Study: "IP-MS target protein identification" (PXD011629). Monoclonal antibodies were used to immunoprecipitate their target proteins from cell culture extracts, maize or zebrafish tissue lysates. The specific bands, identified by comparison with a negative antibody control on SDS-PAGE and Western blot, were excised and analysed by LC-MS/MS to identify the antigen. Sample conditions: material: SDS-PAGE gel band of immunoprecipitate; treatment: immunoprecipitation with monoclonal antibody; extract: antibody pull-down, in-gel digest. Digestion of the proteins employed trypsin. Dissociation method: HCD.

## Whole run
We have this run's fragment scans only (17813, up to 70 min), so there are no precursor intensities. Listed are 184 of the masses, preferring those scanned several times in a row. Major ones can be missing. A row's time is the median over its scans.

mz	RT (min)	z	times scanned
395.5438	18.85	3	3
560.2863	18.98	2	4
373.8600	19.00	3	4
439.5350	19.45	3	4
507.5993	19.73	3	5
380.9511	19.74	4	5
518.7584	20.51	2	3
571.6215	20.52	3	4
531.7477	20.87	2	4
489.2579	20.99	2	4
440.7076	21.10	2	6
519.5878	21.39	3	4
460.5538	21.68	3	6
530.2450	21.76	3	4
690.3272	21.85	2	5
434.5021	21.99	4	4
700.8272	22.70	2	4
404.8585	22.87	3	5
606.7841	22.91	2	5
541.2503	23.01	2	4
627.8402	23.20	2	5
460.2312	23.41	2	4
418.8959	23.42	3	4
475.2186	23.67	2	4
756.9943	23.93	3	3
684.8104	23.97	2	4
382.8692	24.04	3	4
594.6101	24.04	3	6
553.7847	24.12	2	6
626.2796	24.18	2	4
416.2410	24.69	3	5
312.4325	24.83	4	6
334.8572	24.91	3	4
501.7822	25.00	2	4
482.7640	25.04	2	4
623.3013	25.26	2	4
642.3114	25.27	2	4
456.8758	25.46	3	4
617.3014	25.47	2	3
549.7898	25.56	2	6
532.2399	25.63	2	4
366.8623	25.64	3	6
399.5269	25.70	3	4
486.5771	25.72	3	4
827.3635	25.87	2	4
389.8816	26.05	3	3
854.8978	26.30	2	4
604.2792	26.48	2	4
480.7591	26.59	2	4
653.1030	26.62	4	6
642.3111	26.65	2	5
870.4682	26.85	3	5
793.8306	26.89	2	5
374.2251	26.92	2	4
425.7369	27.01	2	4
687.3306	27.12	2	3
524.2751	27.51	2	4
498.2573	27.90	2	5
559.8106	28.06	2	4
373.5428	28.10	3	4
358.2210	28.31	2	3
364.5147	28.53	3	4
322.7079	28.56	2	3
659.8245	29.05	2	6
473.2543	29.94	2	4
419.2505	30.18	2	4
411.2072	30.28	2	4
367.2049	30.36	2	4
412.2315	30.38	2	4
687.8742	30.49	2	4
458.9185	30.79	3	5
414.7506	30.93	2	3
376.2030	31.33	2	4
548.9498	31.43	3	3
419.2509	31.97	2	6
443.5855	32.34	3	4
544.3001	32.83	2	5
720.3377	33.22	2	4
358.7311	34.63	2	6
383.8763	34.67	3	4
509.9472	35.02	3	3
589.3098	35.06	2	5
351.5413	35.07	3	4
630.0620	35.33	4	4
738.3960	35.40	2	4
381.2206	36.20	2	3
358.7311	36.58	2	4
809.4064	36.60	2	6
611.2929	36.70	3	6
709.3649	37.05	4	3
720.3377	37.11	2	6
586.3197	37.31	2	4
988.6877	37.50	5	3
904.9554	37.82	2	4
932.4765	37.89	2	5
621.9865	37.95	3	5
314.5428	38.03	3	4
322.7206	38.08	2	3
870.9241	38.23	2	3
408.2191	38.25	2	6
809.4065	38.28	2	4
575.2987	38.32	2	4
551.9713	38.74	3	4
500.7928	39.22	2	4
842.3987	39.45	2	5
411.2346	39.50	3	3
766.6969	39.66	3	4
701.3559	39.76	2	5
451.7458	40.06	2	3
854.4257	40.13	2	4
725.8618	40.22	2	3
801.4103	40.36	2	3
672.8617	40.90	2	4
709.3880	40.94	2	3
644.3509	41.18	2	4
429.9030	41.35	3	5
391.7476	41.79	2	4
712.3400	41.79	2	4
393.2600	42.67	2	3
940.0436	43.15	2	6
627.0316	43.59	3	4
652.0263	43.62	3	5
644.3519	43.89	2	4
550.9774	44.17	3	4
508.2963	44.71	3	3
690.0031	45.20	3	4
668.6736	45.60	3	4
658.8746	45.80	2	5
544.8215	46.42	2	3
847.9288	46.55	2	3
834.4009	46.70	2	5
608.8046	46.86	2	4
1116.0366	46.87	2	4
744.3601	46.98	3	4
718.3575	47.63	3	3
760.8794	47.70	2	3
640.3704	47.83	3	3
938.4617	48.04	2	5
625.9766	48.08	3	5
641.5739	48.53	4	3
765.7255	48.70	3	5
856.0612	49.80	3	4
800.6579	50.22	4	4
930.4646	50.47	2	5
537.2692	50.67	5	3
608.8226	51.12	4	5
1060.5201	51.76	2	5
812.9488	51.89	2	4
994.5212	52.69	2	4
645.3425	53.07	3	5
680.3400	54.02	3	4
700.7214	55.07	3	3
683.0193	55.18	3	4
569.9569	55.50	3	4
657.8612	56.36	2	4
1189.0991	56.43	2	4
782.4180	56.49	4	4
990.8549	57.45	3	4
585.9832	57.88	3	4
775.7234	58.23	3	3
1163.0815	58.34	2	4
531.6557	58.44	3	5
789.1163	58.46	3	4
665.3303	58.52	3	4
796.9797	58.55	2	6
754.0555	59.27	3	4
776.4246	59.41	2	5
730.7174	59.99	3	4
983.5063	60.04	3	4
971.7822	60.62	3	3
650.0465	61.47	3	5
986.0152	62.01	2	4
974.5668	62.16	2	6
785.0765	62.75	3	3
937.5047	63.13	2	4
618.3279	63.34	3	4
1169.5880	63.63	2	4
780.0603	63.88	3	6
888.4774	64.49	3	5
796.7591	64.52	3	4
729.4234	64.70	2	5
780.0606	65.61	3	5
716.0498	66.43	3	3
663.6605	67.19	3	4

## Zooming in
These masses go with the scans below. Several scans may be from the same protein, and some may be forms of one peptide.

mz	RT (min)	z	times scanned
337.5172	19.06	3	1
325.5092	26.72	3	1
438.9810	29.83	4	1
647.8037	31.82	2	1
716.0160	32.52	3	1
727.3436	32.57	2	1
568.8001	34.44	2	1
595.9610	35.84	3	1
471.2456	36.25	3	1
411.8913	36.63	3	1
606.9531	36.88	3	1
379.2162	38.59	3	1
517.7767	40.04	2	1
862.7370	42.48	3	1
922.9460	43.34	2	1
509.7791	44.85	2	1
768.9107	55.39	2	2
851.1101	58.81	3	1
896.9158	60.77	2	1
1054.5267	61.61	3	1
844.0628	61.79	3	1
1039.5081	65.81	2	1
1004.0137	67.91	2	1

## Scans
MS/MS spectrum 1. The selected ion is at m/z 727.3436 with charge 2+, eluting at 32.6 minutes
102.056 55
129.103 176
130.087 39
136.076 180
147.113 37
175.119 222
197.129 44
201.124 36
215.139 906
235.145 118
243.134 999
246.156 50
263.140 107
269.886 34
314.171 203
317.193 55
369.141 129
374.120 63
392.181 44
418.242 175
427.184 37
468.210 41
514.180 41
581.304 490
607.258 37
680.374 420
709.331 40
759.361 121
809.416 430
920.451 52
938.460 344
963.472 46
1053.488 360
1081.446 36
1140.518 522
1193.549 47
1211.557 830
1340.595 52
Possible sequences:
* LEASDEEVYTAAR, 0.99
Source protein: Mitochondrial potassium channel ATP-binding subunit (ABCB8, Q9NUT2, Homo sapiens)
Ion assignments:
175.12 y1+
246.16 y2+
317.19 y3+
418.24 y4+
581.30 y5+
680.37 y6+
809.42 y7+
938.46 y8+
1053.49 y9+
1140.52 y10+
1211.56 y11+
1340.60 y12+
243.13 b2+
314.17 b3+
920.45 y8-H2O+
1193.55 y11-H2O+
215.14 a2+
235.15 int VY-CO
263.14 int VY
374.12 int DEE
392.18 int EVY
102.06 imm(E)
136.08 imm(Y)

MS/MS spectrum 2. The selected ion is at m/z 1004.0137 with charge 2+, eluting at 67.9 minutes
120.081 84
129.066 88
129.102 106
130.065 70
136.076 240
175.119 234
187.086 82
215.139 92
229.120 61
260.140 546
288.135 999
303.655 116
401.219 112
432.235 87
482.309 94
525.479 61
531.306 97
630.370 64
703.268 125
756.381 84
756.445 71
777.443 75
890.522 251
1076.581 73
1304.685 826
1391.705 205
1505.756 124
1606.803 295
Possible sequences:
* TWITNSPMADLFVVWAR, 0.99
Source protein: Glutaryl-CoA dehydrogenase, mitochondrial (GCDH, Q92947, Homo sapiens)
Ion assignments:
175.12 y1+
432.24 y3+
531.31 y4+
630.37 y5+
777.44 y6+
890.52 y7+
1076.58 y9+
1304.69 y11+
1391.71 y12+
1505.76 y13+
1606.80 y14+
288.14 b2+
401.22 b3+
260.14 a2+
215.14 int IT
229.12 int DL
120.08 imm(F)

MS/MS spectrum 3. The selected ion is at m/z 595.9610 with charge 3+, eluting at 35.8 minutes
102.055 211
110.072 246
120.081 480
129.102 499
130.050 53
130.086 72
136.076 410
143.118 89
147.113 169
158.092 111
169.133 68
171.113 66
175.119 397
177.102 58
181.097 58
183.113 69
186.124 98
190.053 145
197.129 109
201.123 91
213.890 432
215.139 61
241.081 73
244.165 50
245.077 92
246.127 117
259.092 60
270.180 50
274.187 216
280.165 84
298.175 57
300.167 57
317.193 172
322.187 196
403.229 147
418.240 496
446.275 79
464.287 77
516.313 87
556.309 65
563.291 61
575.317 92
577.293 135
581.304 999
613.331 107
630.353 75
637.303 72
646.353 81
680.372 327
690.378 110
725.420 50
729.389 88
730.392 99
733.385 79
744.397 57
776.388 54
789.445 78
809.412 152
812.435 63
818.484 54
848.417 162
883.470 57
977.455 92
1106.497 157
Compared with scan 1, the neutral mass is about 332.19 Da heavier. Shared peaks include scan 1's y1+, y3+, y4+, y5+, y6+ and y7+. Shifted by that mass: that scan's b2+ to 575.32 (b5+ here), b3+ to 646.35 (b6+ here).
Possible sequences:
* FGKLEASDEEVYTAAR, 0.99
Source protein: Mitochondrial potassium channel ATP-binding subunit (ABCB8, Q9NUT2, Homo sapiens)
Ion assignments:
175.12 y1+
317.19 y3+
418.24 y4+
581.30 y5+
680.37 y6+
809.41 y7+
446.28 b4+
575.32 b5+
646.35 b6+
733.39 b7+
848.42 b8+
977.46 b9+
1106.50 b10+
158.09 y1-NH3+
300.17 y3-NH3+
563.29 y5-H2O+
177.10 a2+
186.12 int GK
241.08 int EE-H2O
245.08 int DE
259.09 int EE
102.06 imm(E)
120.08 imm(F)
136.08 imm(Y)

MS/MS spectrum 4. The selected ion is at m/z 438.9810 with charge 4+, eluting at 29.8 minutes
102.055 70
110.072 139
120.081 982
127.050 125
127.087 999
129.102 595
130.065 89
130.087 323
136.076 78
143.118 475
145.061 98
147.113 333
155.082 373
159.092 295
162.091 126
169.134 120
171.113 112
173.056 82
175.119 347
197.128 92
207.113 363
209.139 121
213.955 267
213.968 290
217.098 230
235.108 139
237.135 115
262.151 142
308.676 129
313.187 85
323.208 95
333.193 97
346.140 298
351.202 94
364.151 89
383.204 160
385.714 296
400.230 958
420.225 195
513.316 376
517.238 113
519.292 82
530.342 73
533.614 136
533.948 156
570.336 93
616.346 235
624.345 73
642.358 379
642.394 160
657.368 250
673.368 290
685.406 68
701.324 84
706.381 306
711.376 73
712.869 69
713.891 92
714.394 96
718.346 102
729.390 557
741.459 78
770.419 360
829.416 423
Possible sequences:
* GPGDSTRPSKPGPVSWK, 0.99
Source protein: Protein SCO1 homolog, mitochondrial (SCO1, O75880, Homo sapiens)
Ion assignments:
147.11 y1+
333.19 y2+
420.23 y3+
519.29 y4+
616.35 y5+
308.68 y5++
673.37 y6+
770.42 y7+
385.71 y7++
713.89 y13++
533.61 y15+++
155.08 b2+
129.10 y1-H2O+
130.09 y1-NH3+
127.09 a2+
313.19 int PSK
351.20 int PGPV
159.09 imm(W)
533.95 y15+++ 13C
714.39 y13++ 13C

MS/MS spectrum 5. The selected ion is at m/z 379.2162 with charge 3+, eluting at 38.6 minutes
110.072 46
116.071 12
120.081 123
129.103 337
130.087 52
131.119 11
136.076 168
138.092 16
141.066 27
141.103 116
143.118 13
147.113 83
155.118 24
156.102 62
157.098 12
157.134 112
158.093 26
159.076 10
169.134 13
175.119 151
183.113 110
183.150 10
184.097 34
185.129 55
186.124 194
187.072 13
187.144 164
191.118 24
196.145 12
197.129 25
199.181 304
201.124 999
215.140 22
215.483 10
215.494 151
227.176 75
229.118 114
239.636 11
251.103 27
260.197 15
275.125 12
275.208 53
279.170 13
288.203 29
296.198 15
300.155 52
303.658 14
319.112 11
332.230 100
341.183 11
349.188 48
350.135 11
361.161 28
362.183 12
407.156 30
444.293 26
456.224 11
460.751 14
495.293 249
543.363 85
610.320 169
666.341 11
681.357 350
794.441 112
Possible sequences:
* DLILADYGKK, 0.99
Source protein: Pre-mRNA-processing-splicing factor 8 (PRPF8, Q6P2Q9, Homo sapiens)
Ion assignments:
147.11 y1+
275.21 y2+
332.23 y3+
495.29 y4+
610.32 y5+
681.36 y6+
341.18 y6++
794.44 y7+
229.12 b2+
129.10 y1-H2O+
130.09 y1-NH3+
239.64 y4-NH3++
201.12 a2+
157.13 int LA-CO
159.08 int AD-CO
185.13 int LA
186.12 int GK
187.07 int AD
199.18 int LI-CO
227.18 int LI
300.16 int LAD
349.19 int YGK
350.14 int ADY
407.16 int ADYG
136.08 imm(Y)

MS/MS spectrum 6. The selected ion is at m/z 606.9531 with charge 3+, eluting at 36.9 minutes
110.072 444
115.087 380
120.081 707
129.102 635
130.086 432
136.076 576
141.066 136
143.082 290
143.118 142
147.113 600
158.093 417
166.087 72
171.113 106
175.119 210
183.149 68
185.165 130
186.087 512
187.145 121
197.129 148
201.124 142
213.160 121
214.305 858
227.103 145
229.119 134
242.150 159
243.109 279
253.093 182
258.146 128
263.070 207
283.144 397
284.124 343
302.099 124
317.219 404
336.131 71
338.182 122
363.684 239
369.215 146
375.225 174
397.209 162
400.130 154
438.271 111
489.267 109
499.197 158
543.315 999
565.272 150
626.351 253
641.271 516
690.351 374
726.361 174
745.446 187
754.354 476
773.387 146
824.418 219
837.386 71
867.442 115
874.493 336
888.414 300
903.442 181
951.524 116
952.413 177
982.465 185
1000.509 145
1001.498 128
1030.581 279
Possible sequences:
* AAVM(ox)HDILDM(diox)MPEGIK, 0.50
* AAVM(ox)HDILDMM(diox)PEGIK, 0.40
Same sequence; the site is what is uncertain.
Source protein: Pre-mRNA-processing-splicing factor 8 (PRPF8, Q6P2Q9, Homo sapiens)
Ion assignments, assuming the first:
147.11 y1+
317.22 y3+
543.32 y5+
837.39 y7+
952.41 y8+
143.08 b2+
242.15 b3+
641.27 b6+
754.35 b7+
867.44 b8+
982.47 b9+
129.10 y1-H2O+
130.09 y1-NH3+
115.09 a2+
726.36 a7+
284.12 int PEG
397.21 int PEGI
400.13 int M(ox)HD
499.20 int VM(ox)HD
110.07 imm(H)

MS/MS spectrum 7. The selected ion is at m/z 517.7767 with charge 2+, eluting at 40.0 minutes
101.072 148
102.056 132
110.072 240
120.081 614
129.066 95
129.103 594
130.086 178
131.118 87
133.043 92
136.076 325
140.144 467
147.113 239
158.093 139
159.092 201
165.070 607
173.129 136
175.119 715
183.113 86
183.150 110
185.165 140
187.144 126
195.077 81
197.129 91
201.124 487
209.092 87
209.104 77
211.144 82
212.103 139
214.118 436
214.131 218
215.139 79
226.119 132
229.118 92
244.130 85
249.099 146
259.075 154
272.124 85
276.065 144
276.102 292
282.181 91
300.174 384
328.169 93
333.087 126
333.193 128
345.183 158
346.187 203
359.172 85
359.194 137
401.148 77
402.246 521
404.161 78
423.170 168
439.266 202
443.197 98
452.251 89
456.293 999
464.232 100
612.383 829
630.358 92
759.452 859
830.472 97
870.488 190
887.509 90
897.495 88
Possible sequences:
* M(ox)QFGVPLAR, 0.99
Source protein: Glutaryl-CoA dehydrogenase, mitochondrial (GCDH, Q92947, Homo sapiens)
Ion assignments:
175.12 y1+
456.29 y4+
612.38 y6+
759.45 y7+
887.51 y8+
276.10 b2+
423.17 b3+
158.09 y1-NH3+
439.27 y4-NH3+
870.49 y8-NH3+
212.10 b2-CH4SO+
259.08 b2-NH3+
359.17 b3-CH4SO+
282.18 int PLA
101.07 imm(Q)
120.08 imm(F)

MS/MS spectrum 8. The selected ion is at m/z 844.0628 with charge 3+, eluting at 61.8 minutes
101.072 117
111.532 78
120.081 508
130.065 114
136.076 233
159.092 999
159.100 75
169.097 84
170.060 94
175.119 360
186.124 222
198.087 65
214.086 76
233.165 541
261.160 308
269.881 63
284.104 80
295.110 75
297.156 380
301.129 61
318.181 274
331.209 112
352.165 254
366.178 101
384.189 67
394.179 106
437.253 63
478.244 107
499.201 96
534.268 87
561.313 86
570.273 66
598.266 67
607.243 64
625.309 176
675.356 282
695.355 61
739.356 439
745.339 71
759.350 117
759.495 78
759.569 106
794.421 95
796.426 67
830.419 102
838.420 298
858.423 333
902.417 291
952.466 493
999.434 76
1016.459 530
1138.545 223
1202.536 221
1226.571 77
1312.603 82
Possible sequences:
* FLGFFM(ox)VPAQSSWNYNFM(ox)GVR, 0.99
Source protein: Pre-mRNA-processing-splicing factor 8 (PRPF8, Q6P2Q9, Homo sapiens)
Ion assignments:
175.12 y1+
331.21 y3+
478.24 y4+
625.31 y5+
739.36 y6+
902.42 y7+
1016.46 y8+
1202.54 y9+
261.16 b2+
318.18 b3+
759.35 b6+
858.42 b7+
561.31 y5-CH4SO+
675.36 y6-CH4SO+
838.42 y7-CH4SO+
952.47 y8-CH4SO+
999.43 y8-NH3+
1138.55 y9-CH4SO+
1312.60 y11-CH4SO+
695.36 b6-CH4SO+
794.42 b7-CH4SO+
233.17 a2+
169.10 int PA
295.11 int FM(ox)
297.16 int PAQ
301.13 int WN
352.17 int GFF
384.19 int PAQS
394.18 int FM(ox)V
499.20 int GFFM(ox)
101.07 imm(Q)
120.08 imm(F)
136.08 imm(Y)
159.09 imm(W)

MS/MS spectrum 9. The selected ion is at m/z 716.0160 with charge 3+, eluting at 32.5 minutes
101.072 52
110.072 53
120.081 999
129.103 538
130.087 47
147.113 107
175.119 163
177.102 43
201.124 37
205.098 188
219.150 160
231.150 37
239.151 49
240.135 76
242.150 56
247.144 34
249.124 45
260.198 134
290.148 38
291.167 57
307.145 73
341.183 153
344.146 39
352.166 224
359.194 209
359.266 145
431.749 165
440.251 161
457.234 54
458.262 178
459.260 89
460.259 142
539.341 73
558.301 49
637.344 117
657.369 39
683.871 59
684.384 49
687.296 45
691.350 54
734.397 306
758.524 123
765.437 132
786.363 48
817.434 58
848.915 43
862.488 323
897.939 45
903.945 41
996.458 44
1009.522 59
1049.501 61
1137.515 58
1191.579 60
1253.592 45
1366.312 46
Possible sequences:
* FGFVDAQKEDM(ox)PPEHVRK, 0.99
Source protein: Pre-mRNA-processing-splicing factor 8 (PRPF8, Q6P2Q9, Homo sapiens)
Ion assignments:
147.11 y1+
539.34 y4+
765.44 y6+
862.49 y7+
431.75 y7++
1009.52 y8+
1253.59 y10+
691.35 y11++
897.94 y15++
205.10 b2+
352.17 b3+
1137.52 b10+
129.10 y1-H2O+
130.09 y1-NH3+
177.10 a2+
219.15 int FV-CO
247.14 int FV
101.07 imm(Q)
110.07 imm(H)
120.08 imm(F)

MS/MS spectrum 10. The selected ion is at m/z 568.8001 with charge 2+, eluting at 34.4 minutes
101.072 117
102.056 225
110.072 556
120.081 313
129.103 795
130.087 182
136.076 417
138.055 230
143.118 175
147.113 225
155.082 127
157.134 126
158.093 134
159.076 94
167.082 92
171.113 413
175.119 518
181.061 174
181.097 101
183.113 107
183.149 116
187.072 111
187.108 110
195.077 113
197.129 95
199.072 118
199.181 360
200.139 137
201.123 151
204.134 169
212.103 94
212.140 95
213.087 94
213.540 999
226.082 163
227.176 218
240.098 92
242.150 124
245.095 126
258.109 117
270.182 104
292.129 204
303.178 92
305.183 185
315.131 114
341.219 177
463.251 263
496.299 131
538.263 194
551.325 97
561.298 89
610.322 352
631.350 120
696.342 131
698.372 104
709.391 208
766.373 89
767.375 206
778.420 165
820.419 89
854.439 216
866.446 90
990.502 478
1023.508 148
Possible sequences:
* LGEQVFGTTGK, 0.99
Source protein: Sodium-coupled neutral amino acid symporter 1 (SLC38A1, Q9H2H9, Homo sapiens)
Ion assignments:
147.11 y1+
204.13 y2+
305.18 y3+
463.25 y5+
610.32 y6+
709.39 y7+
1023.51 y10+
171.11 b2+
990.50 b10+
129.10 y1-H2O+
130.09 y1-NH3+
187.11 y2-NH3+
820.42 y8-NH3+
143.12 a2+
315.13 int GEQ
101.07 imm(Q)
102.06 imm(E)
120.08 imm(F)

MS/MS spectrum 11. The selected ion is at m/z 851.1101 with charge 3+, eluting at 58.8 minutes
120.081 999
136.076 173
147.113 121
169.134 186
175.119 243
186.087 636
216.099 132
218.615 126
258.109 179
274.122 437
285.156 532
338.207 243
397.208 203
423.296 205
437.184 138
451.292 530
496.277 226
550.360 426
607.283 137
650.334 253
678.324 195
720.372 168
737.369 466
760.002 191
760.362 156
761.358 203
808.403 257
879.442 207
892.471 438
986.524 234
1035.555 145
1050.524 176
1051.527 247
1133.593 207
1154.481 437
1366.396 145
Possible sequences:
* GQVVGFISQEPVLFGTTIM(ox)ENIR, 0.90
Source protein: Mitochondrial potassium channel ATP-binding subunit (ABCB8, Q9NUT2, Homo sapiens)
Ion assignments:
175.12 y1+
678.32 y5+
1050.52 y9+
186.09 b2+
285.16 b3+
986.52 y9-CH4SO+
1133.59 y10-CH4SO+
120.08 imm(F)
Further peaks fit a co-eluting peptide: LC(cam)YVALDFEQEMATAASSSSLEK (3+), giving y1+ 147.11, b2+ 274.12, b3+ 437.18, y6+ 650.33, b6+ 720.37, y7+ 737.37, y8+ 808.40, y9+ 879.44, y11+ 1051.53

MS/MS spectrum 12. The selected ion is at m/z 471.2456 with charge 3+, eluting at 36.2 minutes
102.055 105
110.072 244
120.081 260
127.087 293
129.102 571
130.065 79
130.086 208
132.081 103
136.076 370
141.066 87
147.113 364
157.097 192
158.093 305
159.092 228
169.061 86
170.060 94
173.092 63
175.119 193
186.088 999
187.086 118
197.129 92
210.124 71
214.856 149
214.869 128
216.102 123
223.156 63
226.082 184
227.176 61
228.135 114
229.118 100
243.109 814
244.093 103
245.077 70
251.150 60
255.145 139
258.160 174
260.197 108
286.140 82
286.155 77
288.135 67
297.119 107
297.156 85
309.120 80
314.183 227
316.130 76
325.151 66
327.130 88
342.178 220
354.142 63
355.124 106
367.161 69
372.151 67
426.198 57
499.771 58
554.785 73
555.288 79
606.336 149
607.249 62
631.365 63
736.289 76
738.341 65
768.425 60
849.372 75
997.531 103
Possible sequences:
* VWEAGTHEELLK, 0.99
Source protein: Mitochondrial potassium channel ATP-binding subunit (ABCB8, Q9NUT2, Homo sapiens)
Ion assignments:
147.11 y1+
260.20 y2+
631.37 y5+
768.43 y6+
997.53 y9+
286.16 b2+
129.10 y1-H2O+
130.09 y1-NH3+
554.79 y10-H2O++
258.16 a2+
102.06 imm(E)
110.07 imm(H)
159.09 imm(W)
555.29 y10-H2O++ 13C

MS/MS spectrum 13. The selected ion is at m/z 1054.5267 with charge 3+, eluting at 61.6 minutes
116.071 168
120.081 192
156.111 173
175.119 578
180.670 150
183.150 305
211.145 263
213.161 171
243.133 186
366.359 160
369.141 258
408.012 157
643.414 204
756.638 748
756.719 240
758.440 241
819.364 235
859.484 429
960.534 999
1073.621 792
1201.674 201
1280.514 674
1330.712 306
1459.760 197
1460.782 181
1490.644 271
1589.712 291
Possible sequences:
* SSRPEFDW(diox)QDPLVLEEQLTTDEILIR, 0.85
Source protein: Glutaryl-CoA dehydrogenase, mitochondrial (GCDH, Q92947, Homo sapiens)
Ion assignments:
175.12 y1+
643.41 y5+
758.44 y6+
859.48 y7+
960.53 y8+
1073.62 y9+
1201.67 y10+
1330.71 y11+
1459.76 y12+
819.36 b7+
1280.51 b10+
1490.64 b12+
1589.71 b13+
183.15 int PL-CO
211.15 int PL
213.16 int LV
243.13 int LE
120.08 imm(F)

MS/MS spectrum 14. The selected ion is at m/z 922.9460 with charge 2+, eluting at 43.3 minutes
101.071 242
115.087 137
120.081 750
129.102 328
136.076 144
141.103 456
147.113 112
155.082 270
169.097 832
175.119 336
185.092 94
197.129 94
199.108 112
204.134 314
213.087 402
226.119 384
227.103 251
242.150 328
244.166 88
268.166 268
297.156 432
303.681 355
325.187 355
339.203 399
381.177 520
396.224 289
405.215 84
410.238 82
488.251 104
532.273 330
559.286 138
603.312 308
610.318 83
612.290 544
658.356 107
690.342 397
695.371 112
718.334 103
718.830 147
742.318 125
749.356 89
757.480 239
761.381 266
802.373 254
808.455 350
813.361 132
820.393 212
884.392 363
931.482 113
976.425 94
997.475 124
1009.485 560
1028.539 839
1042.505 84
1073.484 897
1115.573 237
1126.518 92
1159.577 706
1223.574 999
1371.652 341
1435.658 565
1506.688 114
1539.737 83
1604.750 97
Possible sequences:
* GALPAPDPELAAEM(ox)YQR, 0.99
Source protein: Radical S-adenosyl methionine domain-containing protein 1, mitochondrial (RSAD1, Q9HA92, Homo sapiens)
Ion assignments:
175.12 y1+
742.32 y5+
813.36 y6+
884.39 y7+
997.48 y8+
1126.52 y9+
1223.57 y10+
612.29 y10++
1435.66 y12+
718.33 y12++
1506.69 y13+
802.37 y14++
242.15 b3+
339.20 b4+
410.24 b5+
749.36 y6-CH4SO+
820.39 y7-CH4SO+
1159.58 y10-CH4SO+
1371.65 y12-CH4SO+
1539.74 y14-CH4SO+
101.07 a2+
381.18 int PAPD
136.08 imm(Y)
718.83 y12++ 13C

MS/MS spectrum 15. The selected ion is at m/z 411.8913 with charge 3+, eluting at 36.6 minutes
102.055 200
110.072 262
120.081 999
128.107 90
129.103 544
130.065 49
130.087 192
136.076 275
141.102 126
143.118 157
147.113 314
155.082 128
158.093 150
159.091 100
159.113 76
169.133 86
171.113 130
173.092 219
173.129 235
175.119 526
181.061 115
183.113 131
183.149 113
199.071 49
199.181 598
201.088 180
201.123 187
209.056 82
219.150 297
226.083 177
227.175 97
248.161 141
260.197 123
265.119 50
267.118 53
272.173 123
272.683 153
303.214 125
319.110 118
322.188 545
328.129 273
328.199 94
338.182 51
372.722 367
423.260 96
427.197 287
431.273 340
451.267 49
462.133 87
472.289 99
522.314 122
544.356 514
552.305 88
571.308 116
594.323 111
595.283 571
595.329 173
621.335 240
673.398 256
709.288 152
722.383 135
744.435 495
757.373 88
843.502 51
Possible sequences:
* ENFVAEIQKR, 0.99
Source protein: Histidine--tRNA ligase, mitochondrial (HARS2, P49590, Homo sapiens)
Ion assignments:
175.12 y1+
303.21 y2+
431.27 y3+
544.36 y4+
272.68 y4++
673.40 y5+
744.44 y6+
372.72 y6++
843.50 y7+
158.09 y1-NH3+
328.20 y5-H2O++
226.08 b2-H2O+
102.06 a1+
120.08 imm(F)

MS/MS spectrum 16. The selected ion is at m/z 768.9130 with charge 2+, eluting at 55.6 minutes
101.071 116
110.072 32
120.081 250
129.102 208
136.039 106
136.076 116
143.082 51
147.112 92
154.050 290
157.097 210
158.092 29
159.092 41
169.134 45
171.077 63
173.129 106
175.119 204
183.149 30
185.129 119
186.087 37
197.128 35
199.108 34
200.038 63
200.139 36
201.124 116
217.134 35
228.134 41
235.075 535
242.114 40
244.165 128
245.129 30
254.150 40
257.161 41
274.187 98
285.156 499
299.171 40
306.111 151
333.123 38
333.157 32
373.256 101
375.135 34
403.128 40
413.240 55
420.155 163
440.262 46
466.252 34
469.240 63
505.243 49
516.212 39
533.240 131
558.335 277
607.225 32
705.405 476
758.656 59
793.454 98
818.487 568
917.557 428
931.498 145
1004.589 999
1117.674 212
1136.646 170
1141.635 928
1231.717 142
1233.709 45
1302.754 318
Possible sequences:
* SM(ox)ANLSVLFGQVVR, 0.99
Source protein: Mitochondrial potassium channel ATP-binding subunit (ABCB8, Q9NUT2, Homo sapiens)
Ion assignments:
175.12 y1+
274.19 y2+
373.26 y3+
558.34 y5+
705.41 y6+
818.49 y7+
917.56 y8+
1004.59 y9+
1117.67 y10+
1231.72 y11+
1302.75 y12+
235.08 b2+
306.11 b3+
420.16 b4+
533.24 b5+
158.09 y1-NH3+
257.16 y2-NH3+
171.08 b2-CH4SO+
242.11 b3-CH4SO+
403.13 b4-NH3+
469.24 b5-CH4SO+
516.21 b5-NH3+
505.24 a5+
173.13 int LS-CO
186.09 int AN
200.14 int NL-CO
201.12 int LS
228.13 int NL
285.16 int GQV
299.17 int ANL
333.12 int M(ox)AN
333.16 int FGQ
101.07 imm(Q)
120.08 imm(F)

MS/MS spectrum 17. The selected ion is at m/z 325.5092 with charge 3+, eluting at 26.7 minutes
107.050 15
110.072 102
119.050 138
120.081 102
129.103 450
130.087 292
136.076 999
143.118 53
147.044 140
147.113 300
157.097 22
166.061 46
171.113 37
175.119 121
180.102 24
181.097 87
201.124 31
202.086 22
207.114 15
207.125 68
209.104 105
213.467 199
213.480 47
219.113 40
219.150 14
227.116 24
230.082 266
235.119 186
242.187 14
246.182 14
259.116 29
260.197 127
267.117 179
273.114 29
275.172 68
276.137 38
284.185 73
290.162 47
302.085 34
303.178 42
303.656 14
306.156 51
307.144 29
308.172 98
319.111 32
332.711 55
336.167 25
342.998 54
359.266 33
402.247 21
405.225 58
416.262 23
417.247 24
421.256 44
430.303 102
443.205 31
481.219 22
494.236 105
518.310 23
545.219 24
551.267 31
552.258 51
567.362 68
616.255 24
Possible sequences:
* YM(ox)PHAVLK, 0.99
Source protein: Pre-mRNA-processing-splicing factor 8 (PRPF8, Q6P2Q9, Homo sapiens)
Ion assignments:
147.11 y1+
260.20 y2+
359.27 y3+
430.30 y4+
567.36 y5+
284.19 y5++
332.71 y6++
545.22 b4+
273.11 b4++
616.26 b5+
129.10 y1-H2O+
130.09 y1-NH3+
242.19 y2-H2O+
481.22 b4-CH4SO+
552.26 b5-CH4SO+
306.16 int PHA
308.17 int HAV
405.23 int PHAV
421.26 int HAVL
518.31 int PHAVL
110.07 imm(H)
136.08 imm(Y)

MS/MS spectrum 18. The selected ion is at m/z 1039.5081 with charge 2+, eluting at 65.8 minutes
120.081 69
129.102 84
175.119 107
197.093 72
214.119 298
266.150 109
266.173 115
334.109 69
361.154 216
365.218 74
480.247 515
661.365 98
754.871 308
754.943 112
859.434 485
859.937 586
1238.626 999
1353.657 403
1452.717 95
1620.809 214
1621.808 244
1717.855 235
Possible sequences:
* VNM(ox)PPAVDPAEFFVLMER, 0.90
Source protein: Small ribosomal subunit protein mS26 (MRPS26, Q9BYN8, Homo sapiens)
Ion assignments:
175.12 y1+
1238.63 y10+
1353.66 y11+
1452.72 y12+
1620.81 y14+
1717.86 y15+
859.43 y15++
214.12 b2+
361.15 b3+
197.09 b2-NH3+
661.37 b7-CH4SO+
266.15 int PPA
365.22 int PPAV
480.25 int PPAVD
120.08 imm(F)
859.94 y15++ 13C
1621.81 y14+ 13C

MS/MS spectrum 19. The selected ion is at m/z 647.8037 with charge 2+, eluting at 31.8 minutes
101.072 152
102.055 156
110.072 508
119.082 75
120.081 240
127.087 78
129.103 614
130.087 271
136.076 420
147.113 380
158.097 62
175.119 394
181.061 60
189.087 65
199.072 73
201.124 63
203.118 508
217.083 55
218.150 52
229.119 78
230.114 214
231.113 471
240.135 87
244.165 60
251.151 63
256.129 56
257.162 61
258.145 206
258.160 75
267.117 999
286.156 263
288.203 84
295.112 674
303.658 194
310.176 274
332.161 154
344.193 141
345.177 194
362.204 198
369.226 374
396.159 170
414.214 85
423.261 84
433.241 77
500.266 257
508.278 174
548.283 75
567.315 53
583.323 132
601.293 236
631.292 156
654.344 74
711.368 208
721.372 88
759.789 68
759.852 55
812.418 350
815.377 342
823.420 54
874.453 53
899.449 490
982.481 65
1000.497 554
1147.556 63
Possible sequences:
* M(ox)FTSTGSSGLYK, 0.99
Source protein: Ubiquitin-associated domain-containing protein 2 (UBAC2, Q8NBM4, Homo sapiens)
Ion assignments:
147.11 y1+
310.18 y2+
423.26 y3+
567.32 y5+
654.34 y6+
711.37 y7+
812.42 y8+
899.45 y9+
1000.50 y10+
1147.56 y11+
295.11 b2+
396.16 b3+
129.10 y1-H2O+
130.09 y1-NH3+
982.48 y10-H2O+
231.11 b2-CH4SO+
332.16 b3-CH4SO+
267.12 a2+
189.09 int TS
240.14 int SGL-H2O
258.15 int SGL
345.18 int SSGL
120.08 imm(F)
136.08 imm(Y)

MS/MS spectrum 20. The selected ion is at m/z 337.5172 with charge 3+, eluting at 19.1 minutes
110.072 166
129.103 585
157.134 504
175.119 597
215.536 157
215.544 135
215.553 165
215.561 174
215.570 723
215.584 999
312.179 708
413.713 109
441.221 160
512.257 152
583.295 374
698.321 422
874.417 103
Possible sequences:
* ALKDAAEHR, 0.99
Source protein: Small ribosomal subunit protein mS26 (MRPS26, Q9BYN8, Homo sapiens)
Ion assignments:
175.12 y1+
312.18 y2+
441.22 y3+
512.26 y4+
583.30 y5+
698.32 y6+
413.71 y7++
157.13 a2+
110.07 imm(H)

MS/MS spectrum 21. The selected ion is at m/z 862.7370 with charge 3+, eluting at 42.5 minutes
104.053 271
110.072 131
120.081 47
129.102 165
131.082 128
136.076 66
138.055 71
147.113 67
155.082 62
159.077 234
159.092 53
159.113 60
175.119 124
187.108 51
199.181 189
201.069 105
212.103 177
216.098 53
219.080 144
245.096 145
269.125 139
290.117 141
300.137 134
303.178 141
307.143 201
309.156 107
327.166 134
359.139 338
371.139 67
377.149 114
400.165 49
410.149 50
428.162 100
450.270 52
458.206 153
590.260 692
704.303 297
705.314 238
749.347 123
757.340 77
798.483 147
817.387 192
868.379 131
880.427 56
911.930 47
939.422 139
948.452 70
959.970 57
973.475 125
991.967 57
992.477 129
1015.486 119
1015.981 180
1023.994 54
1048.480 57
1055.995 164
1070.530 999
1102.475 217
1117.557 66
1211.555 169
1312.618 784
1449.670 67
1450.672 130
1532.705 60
Possible sequences:
* SAMSVQSSLVM(ox)HPIYAYGSEEQR, 0.99
Source protein: Glutaryl-CoA dehydrogenase, mitochondrial (GCDH, Q92947, Homo sapiens)
Ion assignments:
175.12 y1+
303.18 y2+
705.31 y6+
868.38 y7+
939.42 y8+
1102.48 y9+
1312.62 y11+
1449.67 y12+
948.45 y16++
991.97 y17++
1056.00 y18++
159.08 b2+
290.12 b3+
377.15 b4+
1532.71 y13-CH4SO+
959.97 y17-CH4SO++
1023.99 y18-CH4SO++
359.14 b4-H2O+
458.21 b5-H2O+
973.48 b10-NH3+
131.08 a2+
104.05 imm(M)
110.07 imm(H)
136.08 imm(Y)
992.48 y17++ 13C

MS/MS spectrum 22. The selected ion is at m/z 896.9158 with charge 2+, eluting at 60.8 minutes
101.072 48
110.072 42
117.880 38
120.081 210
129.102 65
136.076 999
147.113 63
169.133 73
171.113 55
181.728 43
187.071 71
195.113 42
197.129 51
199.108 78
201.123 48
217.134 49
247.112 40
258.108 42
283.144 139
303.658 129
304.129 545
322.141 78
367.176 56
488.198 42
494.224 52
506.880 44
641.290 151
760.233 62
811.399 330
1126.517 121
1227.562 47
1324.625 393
Possible sequences:
* GTYFPTWEGLFW(diox)EK, 0.90
Source protein: Pre-mRNA-processing-splicing factor 8 (PRPF8, Q6P2Q9, Homo sapiens)
Ion assignments:
147.11 y1+
494.22 y3+
641.29 y4+
811.40 y6+
1126.52 y8+
1227.56 y9+
1324.63 y10+
322.14 b3+
129.10 y1-H2O+
304.13 b3-H2O+
171.11 int GL
187.07 int EG
199.11 int PT
120.08 imm(F)
136.08 imm(Y)

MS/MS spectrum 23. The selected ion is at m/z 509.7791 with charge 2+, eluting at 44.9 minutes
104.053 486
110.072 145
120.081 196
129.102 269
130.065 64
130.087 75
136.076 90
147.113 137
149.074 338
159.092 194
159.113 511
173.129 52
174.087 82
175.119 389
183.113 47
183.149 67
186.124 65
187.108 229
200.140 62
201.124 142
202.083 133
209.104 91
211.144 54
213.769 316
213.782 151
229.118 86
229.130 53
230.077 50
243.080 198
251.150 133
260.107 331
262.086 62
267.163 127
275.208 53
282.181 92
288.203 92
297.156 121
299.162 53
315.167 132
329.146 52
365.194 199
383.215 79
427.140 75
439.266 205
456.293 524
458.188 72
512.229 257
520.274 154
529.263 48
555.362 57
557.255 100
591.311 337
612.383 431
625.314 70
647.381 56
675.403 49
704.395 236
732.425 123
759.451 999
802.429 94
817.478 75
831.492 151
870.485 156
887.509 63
Relative to scan 7, this peptide measures about 16.00 Da lighter. Shared peaks include scan 7's y1+, y4+, y6+, y7+ and y8+. Moved by the same mass: that scan's b2+ to 260.11.
Possible sequences:
* MQFGVPLAR, 0.99
Source protein: Glutaryl-CoA dehydrogenase, mitochondrial (GCDH, Q92947, Homo sapiens)
Ion assignments:
175.12 y1+
456.29 y4+
555.36 y5+
612.38 y6+
759.45 y7+
887.51 y8+
260.11 b2+
229.13 y2-NH3+
439.27 y4-NH3+
870.49 y8-NH3+
243.08 b2-NH3+
282.18 int PLA
104.05 imm(M)
120.08 imm(F)
Further peaks fit a co-eluting peptide: LHNM(ox)IVDLDNVVK (3+), giving y1+ 147.11, b2+ 251.15, b3+ 365.19, b4+ 512.23, b5+ 625.31, y7+ 802.43

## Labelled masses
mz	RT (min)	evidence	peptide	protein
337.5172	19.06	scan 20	ALKDAAEHR	MRPS26
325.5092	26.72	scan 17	YM(ox)PHAVLK	PRPF8
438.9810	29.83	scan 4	GPGDSTRPSKPGPVSWK	SCO1
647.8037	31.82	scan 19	M(ox)FTSTGSSGLYK	UBAC2
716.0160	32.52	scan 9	FGFVDAQKEDM(ox)PPEHVRK	PRPF8
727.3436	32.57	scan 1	LEASDEEVYTAAR	ABCB8
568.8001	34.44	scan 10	LGEQVFGTTGK	SLC38A1
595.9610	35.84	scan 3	FGKLEASDEEVYTAAR	ABCB8
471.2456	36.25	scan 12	VWEAGTHEELLK	ABCB8
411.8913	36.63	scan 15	ENFVAEIQKR	HARS2
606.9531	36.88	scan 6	AAVM(ox)HDILDM(diox)MPEGIK (site uncertain)	PRPF8
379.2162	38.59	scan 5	DLILADYGKK	PRPF8
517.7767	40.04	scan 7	M(ox)QFGVPLAR	GCDH
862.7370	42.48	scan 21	SAMSVQSSLVM(ox)HPIYAYGSEEQR	GCDH
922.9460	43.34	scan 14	GALPAPDPELAAEM(ox)YQR	RSAD1
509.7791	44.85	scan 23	MQFGVPLAR	GCDH
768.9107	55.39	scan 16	SM(ox)ANLSVLFGQVVR	ABCB8
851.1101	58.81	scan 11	GQVVGFISQEPVLFGTTIM(ox)ENIR	ABCB8
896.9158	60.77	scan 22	GTYFPTWEGLFW(diox)EK	PRPF8
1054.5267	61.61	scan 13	SSRPEFDW(diox)QDPLVLEEQLTTDEILIR	GCDH
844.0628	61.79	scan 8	FLGFFM(ox)VPAQSSWNYNFM(ox)GVR	PRPF8
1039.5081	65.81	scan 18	VNM(ox)PPAVDPAEFFVLMER	MRPS26
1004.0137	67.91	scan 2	TWITNSPMADLFVVWAR	GCDH

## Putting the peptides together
- Scans 1, 3, 11, 12 and 16: 5 peptides of Mitochondrial potassium channel ATP-binding subunit (ABCB8, Q9NUT2, Homo sapiens). These scans cover residues 424-437, 548-586 and 687-698 of its 735 residues.
- Scans 2, 7, 13, 21 and 23: 4 peptides of Glutaryl-CoA dehydrogenase, mitochondrial (GCDH, Q92947, Homo sapiens). These scans cover residues 43-68, 139-161, 211-227 and 320-328 of its 438 residues.
- Scans 5, 6, 8, 9, 17 and 22: 6 peptides of Pre-mRNA-processing-splicing factor 8 (PRPF8, Q6P2Q9, Homo sapiens). These scans cover residues 51-68, 94-101, 687-702, 1492-1505, 1985-1994 and 2267-2287 of its 2335 residues.
- Scans 18 and 20: 2 peptides of Small ribosomal subunit protein mS26 (MRPS26, Q9BYN8, Homo sapiens). These scans cover residues 42-59 and 95-103 of its 205 residues.